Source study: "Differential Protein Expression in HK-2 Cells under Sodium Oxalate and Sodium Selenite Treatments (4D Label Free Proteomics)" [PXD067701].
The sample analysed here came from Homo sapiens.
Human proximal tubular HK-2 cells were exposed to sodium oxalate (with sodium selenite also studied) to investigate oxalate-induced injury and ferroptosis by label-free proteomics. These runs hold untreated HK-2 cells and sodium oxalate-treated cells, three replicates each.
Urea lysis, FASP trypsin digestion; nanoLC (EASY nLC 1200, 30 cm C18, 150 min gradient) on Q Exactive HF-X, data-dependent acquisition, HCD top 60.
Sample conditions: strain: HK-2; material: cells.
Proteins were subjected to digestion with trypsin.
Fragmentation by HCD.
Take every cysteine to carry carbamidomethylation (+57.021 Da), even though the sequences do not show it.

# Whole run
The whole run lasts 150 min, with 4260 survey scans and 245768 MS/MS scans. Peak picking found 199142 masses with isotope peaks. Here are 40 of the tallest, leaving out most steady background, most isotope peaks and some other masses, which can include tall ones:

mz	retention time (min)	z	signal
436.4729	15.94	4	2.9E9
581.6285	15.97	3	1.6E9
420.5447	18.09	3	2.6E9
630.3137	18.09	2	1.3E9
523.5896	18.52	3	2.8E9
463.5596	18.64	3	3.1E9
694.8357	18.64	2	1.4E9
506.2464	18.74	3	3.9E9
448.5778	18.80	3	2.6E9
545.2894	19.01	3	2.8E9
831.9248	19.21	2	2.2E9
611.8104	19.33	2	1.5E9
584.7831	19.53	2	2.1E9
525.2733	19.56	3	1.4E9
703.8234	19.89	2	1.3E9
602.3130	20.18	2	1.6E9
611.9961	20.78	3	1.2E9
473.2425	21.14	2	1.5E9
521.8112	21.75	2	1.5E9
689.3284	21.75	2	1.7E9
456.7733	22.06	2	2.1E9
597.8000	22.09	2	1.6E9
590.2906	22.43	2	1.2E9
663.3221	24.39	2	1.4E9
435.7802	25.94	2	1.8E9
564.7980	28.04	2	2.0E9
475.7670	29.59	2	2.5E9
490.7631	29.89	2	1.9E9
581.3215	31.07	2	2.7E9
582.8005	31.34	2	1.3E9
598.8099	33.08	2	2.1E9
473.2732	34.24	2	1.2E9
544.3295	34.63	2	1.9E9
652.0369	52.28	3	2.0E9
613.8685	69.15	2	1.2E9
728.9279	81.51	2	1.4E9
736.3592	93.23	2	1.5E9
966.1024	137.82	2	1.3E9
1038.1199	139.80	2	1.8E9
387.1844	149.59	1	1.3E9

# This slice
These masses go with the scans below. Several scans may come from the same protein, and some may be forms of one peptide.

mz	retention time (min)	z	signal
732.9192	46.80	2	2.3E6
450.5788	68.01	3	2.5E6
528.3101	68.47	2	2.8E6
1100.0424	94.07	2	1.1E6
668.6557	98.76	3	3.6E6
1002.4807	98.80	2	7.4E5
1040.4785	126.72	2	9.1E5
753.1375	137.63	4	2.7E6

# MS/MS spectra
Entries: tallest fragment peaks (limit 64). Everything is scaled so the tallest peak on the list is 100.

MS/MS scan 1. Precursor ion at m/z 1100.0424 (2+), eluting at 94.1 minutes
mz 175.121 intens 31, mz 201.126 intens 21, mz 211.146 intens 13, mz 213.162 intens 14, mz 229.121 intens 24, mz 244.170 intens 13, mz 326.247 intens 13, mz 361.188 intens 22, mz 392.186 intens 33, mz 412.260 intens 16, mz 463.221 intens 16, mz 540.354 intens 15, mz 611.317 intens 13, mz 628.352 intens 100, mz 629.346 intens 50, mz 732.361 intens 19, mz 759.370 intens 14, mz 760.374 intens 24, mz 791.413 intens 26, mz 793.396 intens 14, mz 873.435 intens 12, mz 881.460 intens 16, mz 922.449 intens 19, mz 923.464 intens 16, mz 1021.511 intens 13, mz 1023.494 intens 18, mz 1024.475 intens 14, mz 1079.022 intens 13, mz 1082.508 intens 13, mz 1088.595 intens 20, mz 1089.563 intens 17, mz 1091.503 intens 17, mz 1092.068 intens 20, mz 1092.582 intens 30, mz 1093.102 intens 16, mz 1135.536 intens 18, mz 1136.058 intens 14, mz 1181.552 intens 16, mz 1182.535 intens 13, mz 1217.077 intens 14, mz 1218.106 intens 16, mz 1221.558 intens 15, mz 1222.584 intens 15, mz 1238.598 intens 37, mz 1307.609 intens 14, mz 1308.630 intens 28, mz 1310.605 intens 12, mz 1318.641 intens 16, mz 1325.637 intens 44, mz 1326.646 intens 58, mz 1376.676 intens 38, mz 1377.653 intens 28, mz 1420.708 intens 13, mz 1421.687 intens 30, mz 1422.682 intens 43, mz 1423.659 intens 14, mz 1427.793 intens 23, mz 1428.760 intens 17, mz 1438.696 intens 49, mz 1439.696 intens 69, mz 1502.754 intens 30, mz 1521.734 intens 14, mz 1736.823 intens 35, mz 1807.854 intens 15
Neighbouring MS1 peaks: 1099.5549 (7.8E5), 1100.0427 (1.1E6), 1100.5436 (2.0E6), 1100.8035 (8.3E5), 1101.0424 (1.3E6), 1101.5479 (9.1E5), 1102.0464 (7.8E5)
Fragment assignments: {"628.352": "y6+", "1422.682": "y14+", "1736.823": "y17+", "392.186": "b3+", "175.121": "y1+", "791.413": "y7+", "229.121": "b2+", "760.374": "b7-NH3+", "361.188": "y3+", "201.126": "a2+", "1091.503": "precursor-NH3++", "463.221": "b4+", "1807.854": "y18+", "1222.584": "y12+", "759.370": "b7-H2O+", "1521.734": "y15+", "611.317": "y6-NH3+", "873.435": "b8-NH3+"}
Putative peptide: DLYANTVLSGGST[Dehydrated]M[Oxidation]YPGIADR [very weak]; alternatively DLYANTVLSGGS[Dehydrated]TM[Oxidation]YPGIADR [very weak]
From: Beta-actin-like protein 2 (ACTBL2, Q562R1), if the peptide is right

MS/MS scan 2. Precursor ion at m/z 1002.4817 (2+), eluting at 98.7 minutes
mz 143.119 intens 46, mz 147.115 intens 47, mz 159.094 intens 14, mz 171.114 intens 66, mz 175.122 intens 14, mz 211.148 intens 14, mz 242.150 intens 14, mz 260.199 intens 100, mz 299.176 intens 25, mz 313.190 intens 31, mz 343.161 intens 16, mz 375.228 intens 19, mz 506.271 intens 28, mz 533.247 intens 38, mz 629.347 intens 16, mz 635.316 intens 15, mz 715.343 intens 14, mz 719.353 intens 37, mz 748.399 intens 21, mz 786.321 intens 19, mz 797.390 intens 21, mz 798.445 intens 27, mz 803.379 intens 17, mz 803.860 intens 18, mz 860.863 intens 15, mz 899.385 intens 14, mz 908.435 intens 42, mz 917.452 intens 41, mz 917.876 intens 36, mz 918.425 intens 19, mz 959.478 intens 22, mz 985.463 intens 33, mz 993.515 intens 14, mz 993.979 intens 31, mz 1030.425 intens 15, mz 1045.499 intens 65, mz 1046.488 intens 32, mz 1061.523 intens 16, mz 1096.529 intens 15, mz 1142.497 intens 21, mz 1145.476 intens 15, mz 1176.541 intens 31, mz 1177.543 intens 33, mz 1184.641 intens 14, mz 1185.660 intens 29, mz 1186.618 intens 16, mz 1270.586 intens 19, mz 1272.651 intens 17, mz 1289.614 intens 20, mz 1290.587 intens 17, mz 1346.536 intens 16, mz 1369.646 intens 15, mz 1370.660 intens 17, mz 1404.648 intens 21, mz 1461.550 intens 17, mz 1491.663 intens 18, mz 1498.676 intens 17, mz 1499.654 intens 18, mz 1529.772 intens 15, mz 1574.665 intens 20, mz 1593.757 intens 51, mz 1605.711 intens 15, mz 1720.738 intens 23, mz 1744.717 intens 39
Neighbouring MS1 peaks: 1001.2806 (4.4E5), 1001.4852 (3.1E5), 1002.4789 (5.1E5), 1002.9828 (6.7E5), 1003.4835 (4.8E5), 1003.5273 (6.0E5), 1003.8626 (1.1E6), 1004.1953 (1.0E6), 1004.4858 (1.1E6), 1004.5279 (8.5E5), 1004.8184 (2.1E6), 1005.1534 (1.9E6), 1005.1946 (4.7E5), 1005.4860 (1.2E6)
Fragment assignments: {"260.199": "y2+", "171.114": "b2+", "1045.499": "y8+", "147.115": "y1+", "143.119": "a2+", "908.435": "y7+", "1744.717": "b15+", "1177.543": "y9+ M+1", "993.979": "precursor-NH3++", "1176.541": "y9+", "506.271": "y4+", "1720.738": "y14+", "959.478": "b9+", "748.399": "y6+", "1404.648": "y11+", "1289.614": "y10+", "375.228": "y3+", "1491.663": "y12+", "1498.676": "b13+", "803.379": "y13++", "1370.660": "b12+ M+1", "635.316": "y5+", "1605.711": "y13+", "860.863": "y14++", "1096.529": "b10+", "1369.646": "b12+", "715.343": "b7+"}
Putative peptide: AVLDNSDLMHCLEMDIK [very strong]
From: BTB/POZ domain-containing protein KCTD14 (KCTD14, Q9BQ13)

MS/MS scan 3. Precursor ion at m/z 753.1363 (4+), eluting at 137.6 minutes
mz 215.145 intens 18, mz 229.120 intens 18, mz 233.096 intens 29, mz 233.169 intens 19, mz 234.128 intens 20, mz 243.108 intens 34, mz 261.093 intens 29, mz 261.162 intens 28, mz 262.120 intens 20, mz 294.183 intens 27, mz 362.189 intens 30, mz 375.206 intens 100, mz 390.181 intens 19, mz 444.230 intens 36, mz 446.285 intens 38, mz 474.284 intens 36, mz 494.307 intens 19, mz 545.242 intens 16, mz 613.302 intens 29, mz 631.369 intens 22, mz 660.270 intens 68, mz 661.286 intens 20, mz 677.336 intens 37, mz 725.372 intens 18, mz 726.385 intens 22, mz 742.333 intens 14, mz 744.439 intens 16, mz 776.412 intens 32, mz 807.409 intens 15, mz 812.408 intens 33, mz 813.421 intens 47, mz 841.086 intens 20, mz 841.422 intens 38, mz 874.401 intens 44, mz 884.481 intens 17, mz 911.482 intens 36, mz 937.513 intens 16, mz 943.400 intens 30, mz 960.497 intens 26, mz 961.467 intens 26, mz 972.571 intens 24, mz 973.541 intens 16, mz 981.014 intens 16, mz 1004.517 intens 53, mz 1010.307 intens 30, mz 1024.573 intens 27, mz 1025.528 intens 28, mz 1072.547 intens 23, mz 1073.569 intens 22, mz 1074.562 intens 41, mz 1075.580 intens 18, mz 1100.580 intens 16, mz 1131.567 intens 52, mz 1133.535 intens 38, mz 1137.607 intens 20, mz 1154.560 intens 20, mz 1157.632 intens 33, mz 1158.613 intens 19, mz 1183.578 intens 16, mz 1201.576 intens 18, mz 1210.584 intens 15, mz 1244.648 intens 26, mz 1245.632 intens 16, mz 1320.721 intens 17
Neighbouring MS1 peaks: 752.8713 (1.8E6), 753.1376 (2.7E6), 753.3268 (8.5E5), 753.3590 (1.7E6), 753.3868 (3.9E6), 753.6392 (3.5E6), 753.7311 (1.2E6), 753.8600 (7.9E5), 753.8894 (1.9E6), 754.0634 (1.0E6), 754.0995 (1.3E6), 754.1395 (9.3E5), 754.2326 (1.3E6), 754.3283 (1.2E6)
Fragment assignments: {"1133.535": "b21++", "841.422": "y22+++ M+1", "243.108": "b3+", "1157.632": "y10+", "294.183": "y2+", "961.467": "b9+", "841.086": "y22+++", "390.181": "b4+", "725.372": "y12++", "1201.576": "y21-H2O++", "1320.721": "y11+", "744.439": "y6+", "807.409": "y21+++", "1210.584": "y21++"}
Putative peptide: AGNFVTLEEGKGDLEEYGQDLLHTVFK [strong]
From: Nicotinamide phosphoribosyltransferase (NAMPT, P43490)

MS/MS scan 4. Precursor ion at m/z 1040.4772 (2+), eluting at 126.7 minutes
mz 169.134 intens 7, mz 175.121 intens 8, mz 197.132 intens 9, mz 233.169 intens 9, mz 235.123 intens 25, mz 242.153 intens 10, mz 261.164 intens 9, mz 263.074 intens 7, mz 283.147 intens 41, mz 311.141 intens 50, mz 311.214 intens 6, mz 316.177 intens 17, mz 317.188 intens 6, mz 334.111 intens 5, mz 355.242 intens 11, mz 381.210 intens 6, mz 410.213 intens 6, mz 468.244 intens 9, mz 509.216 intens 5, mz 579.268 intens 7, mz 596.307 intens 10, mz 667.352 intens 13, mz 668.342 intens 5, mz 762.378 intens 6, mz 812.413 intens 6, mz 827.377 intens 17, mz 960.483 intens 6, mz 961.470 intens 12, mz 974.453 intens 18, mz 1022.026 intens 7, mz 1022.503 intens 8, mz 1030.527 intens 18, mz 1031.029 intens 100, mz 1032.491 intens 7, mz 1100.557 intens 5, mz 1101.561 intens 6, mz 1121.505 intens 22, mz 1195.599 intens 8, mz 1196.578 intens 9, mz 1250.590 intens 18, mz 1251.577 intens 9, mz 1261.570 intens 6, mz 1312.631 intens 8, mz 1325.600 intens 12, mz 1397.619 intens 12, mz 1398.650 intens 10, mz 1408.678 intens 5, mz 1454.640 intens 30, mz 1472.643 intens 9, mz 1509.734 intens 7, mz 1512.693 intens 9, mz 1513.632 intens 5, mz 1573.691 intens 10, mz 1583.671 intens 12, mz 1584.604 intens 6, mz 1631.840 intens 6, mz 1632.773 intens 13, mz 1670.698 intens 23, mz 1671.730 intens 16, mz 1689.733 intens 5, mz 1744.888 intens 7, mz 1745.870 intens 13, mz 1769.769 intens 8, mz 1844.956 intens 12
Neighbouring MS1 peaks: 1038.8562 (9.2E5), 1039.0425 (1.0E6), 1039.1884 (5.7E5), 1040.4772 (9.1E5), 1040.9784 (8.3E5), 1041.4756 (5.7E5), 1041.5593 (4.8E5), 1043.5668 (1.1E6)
Fragment assignments: {"311.141": "b2+", "283.147": "a2+", "1454.640": "y12+", "1670.698": "y14+", "1121.505": "y9+", "974.453": "y8+", "827.377": "y7+", "667.352": "y6+", "1397.619": "y11+", "1583.671": "y13+", "596.307": "y5+", "468.244": "y4+", "1769.769": "y15+", "579.268": "y5-NH3+", "410.213": "b3+", "381.210": "y3+"}
Putative peptide: YFVSEGFEFFCAQSFSK [very strong]
From: Aspartate aminotransferase, cytoplasmic (GOT1, P17174)

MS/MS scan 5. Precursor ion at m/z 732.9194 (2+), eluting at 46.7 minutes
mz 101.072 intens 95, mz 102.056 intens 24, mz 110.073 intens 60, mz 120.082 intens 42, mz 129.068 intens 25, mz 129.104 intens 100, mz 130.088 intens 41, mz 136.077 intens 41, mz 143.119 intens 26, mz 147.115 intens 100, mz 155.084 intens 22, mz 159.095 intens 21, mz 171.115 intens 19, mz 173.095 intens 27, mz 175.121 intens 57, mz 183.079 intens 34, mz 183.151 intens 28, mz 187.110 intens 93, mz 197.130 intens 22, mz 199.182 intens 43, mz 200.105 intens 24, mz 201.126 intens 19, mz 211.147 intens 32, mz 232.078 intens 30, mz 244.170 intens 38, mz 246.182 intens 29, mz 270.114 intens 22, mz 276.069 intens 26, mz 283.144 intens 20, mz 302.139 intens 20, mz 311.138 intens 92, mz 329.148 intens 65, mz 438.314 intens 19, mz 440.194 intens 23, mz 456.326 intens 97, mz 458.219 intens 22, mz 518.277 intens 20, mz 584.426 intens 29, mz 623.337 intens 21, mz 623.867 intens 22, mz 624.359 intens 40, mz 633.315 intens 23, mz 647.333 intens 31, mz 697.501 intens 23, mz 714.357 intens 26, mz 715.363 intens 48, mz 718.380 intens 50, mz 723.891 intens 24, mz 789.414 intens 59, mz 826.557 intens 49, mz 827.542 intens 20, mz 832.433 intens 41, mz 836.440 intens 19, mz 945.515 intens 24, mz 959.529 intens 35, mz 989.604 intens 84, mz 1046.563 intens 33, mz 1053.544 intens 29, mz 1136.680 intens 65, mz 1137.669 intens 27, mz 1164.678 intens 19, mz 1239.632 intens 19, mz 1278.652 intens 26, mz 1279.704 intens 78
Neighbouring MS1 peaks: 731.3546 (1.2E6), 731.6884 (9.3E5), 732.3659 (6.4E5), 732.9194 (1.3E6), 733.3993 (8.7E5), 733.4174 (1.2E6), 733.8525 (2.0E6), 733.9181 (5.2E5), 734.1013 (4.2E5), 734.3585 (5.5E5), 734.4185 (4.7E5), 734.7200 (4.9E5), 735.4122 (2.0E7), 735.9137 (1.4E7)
Fragment assignments: {"129.104": "y1-H2O+", "147.115": "y1+", "456.326": "y4+", "101.072": "immonium Q", "311.138": "b3-H2O+", "989.604": "y8+", "1136.680": "y9+", "329.148": "b3+", "826.557": "y7+", "120.082": "immonium F", "130.088": "y1-NH3+", "136.077": "immonium Y", "624.359": "y10-NH3++", "183.079": "b2-H2O+", "246.182": "y2+", "584.426": "y5+", "173.095": "a2+", "102.056": "a1+", "697.501": "y6+", "623.867": "y10-H2O++", "438.314": "y4-H2O+"}
Putative peptide: EAQFYEIKPLVK [very strong]
From: BTB/POZ domain-containing protein KCTD14 (KCTD14, Q9BQ13)

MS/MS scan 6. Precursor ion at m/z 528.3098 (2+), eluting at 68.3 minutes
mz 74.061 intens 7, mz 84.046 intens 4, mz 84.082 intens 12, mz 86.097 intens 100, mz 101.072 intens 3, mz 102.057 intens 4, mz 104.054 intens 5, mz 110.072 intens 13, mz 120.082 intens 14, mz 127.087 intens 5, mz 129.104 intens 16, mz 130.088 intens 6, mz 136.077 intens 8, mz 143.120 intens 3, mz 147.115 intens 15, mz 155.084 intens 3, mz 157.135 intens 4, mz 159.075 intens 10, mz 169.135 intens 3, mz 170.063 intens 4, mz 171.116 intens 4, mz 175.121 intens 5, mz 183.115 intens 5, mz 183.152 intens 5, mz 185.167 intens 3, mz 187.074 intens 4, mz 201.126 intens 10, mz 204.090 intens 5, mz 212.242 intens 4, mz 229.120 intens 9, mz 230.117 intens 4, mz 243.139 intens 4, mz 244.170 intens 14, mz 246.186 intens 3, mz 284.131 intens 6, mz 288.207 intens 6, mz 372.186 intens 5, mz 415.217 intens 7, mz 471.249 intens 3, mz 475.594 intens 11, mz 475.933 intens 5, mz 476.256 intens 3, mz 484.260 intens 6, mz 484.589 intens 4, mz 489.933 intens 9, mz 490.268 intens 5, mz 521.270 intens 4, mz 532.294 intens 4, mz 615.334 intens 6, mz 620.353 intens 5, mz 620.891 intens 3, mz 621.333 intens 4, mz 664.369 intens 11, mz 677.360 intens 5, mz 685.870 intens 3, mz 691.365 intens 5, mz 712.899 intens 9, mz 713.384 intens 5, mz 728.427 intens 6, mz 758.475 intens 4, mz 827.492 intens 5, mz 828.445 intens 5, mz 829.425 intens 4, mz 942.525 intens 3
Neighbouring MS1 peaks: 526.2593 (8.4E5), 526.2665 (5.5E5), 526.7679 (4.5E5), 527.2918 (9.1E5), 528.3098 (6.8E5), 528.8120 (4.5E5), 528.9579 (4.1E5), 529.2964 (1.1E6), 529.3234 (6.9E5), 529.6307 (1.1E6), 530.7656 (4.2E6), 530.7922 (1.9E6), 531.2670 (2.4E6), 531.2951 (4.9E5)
Fragment assignments: {"86.097": "immonium L/I", "129.104": "y1-H2O+", "147.115": "y1+", "244.170": "y2+", "84.082": "immonium K-NH3", "201.126": "a2+", "229.120": "b2+", "728.427": "y6+", "615.334": "y5+", "130.088": "y1-NH3+", "827.492": "y7+", "84.046": "immonium E-H2O", "102.057": "immonium E", "471.249": "internal-VLEE", "942.525": "y8+"}
Putative peptide: LDVLEEIPK [very strong]
From: NADH dehydrogenase [ubiquinone] 1 alpha subcomplex subunit 5 (NDUFA5, Q16718)

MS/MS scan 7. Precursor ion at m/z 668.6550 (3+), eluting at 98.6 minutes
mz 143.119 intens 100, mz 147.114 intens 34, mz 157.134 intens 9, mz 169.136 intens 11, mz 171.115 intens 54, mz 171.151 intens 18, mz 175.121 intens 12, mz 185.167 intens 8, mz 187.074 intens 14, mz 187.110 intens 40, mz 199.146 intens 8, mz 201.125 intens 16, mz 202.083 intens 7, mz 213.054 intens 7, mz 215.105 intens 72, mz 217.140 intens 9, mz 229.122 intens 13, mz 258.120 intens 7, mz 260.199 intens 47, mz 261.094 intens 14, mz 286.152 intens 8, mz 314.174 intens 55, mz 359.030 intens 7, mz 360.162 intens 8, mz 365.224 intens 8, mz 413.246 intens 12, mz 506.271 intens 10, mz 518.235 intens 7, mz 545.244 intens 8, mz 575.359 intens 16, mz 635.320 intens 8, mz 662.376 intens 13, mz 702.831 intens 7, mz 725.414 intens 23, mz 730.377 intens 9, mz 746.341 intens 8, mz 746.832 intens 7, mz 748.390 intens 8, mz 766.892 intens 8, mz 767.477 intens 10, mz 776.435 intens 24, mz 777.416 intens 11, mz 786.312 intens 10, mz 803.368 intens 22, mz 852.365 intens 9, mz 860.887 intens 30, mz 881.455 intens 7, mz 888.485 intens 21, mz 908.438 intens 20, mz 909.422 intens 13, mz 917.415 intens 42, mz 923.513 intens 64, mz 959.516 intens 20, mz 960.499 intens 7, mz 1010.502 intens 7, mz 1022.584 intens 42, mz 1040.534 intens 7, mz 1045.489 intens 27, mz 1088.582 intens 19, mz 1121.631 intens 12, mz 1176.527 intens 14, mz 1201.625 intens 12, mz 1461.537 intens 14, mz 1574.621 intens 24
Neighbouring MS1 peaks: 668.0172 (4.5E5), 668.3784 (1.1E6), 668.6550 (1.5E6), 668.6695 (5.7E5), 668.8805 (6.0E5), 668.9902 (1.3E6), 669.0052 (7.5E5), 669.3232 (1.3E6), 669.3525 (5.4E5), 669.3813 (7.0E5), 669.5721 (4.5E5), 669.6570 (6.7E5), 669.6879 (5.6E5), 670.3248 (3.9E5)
Same neutral mass as scan 2, at another charge and at about the same time. Recurring here: scan 2's y2+, y4+, y5+, y6+, y7+, y8+, y9+ and y13++.
Fragment assignments: {"143.119": "a2+", "171.115": "b2+", "260.199": "y2+", "917.415": "y15++", "147.114": "y1+", "860.887": "y14++", "1045.489": "y8+", "803.368": "y13++", "908.438": "y7+", "1176.527": "y9+", "506.271": "y4+", "852.365": "y14-NH3++", "730.377": "y6-H2O+", "360.162": "internal-DLM", "746.341": "y12++", "635.320": "y5+", "748.390": "y6+", "702.831": "y11++"}
Putative peptide: AVLDNSDLMHCLEMDIK [very strong]
From: BTB/POZ domain-containing protein KCTD14 (KCTD14, Q9BQ13)

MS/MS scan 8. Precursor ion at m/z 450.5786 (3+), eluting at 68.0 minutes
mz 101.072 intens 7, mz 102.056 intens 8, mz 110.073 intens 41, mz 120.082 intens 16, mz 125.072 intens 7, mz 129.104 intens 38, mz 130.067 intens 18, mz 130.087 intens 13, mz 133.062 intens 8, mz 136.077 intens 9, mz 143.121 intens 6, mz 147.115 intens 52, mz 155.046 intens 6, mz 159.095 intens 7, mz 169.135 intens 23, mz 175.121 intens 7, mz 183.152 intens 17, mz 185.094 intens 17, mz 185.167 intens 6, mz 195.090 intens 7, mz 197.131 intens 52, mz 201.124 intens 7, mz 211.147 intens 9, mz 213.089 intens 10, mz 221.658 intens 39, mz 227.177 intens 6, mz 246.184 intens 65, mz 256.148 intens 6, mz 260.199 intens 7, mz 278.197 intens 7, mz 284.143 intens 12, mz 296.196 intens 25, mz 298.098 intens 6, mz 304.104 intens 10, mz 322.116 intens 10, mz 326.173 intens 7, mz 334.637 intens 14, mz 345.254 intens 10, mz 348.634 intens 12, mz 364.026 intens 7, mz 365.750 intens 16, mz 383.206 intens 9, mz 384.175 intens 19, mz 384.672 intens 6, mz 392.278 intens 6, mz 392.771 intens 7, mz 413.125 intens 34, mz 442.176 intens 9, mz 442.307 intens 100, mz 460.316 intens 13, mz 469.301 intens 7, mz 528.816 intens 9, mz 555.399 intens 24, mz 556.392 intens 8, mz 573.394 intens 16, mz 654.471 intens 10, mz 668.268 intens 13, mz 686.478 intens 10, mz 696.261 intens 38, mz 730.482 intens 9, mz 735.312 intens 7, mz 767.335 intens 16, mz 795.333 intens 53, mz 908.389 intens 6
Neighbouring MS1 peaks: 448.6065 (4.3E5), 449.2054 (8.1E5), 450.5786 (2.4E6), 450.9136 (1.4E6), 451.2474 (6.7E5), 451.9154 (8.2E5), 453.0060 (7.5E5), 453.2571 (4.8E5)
Fragment assignments: {"442.307": "y4+", "246.184": "y2+", "795.333": "b6+", "147.115": "y1+", "197.131": "internal-PV", "110.073": "immonium H", "221.658": "y4++", "696.261": "b5+", "129.104": "y1-H2O+", "413.125": "b3+", "555.399": "y5+", "169.135": "internal-PV-CO", "183.152": "internal-LP-CO", "767.335": "a6+", "130.087": "y1-NH3+", "668.268": "a5+", "348.634": "b5++", "284.143": "internal-PW", "654.471": "y6+", "345.254": "y3+", "211.147": "internal-LP", "469.301": "y8++", "278.197": "y5++", "159.095": "immonium W", "256.148": "internal-PW-CO", "298.098": "internal-CH"}
Putative peptide: DCHPWVLPVVK [very strong]
From: Aspartate aminotransferase, cytoplasmic (GOT1, P17174)

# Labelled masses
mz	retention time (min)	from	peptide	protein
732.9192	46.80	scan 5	EAQFYEIKPLVK	KCTD14
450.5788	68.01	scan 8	DCHPWVLPVVK	GOT1
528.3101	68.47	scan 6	LDVLEEIPK	NDUFA5
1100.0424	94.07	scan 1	DLYANTVLSGGST[Dehydrated]M[Oxidation]YPGIADR (only a guess)	ACTBL2, if the peptide is right
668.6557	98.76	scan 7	AVLDNSDLMHCLEMDIK	KCTD14
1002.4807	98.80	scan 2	AVLDNSDLMHCLEMDIK	KCTD14
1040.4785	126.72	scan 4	YFVSEGFEFFCAQSFSK	GOT1
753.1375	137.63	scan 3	AGNFVTLEEGKGDLEEYGQDLLHTVFK	NAMPT

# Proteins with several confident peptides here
- Scans 2, 5 and 7: 2 peptides of BTB/POZ domain-containing protein KCTD14 (KCTD14, Q9BQ13). These scans cover residues 109-120 and 206-222 of its 255 residues.
- Scans 4 and 8: 2 peptides of Aspartate aminotransferase, cytoplasmic (GOT1, P17174). These scans cover residues 45-55 and 243-259 of its 413 residues.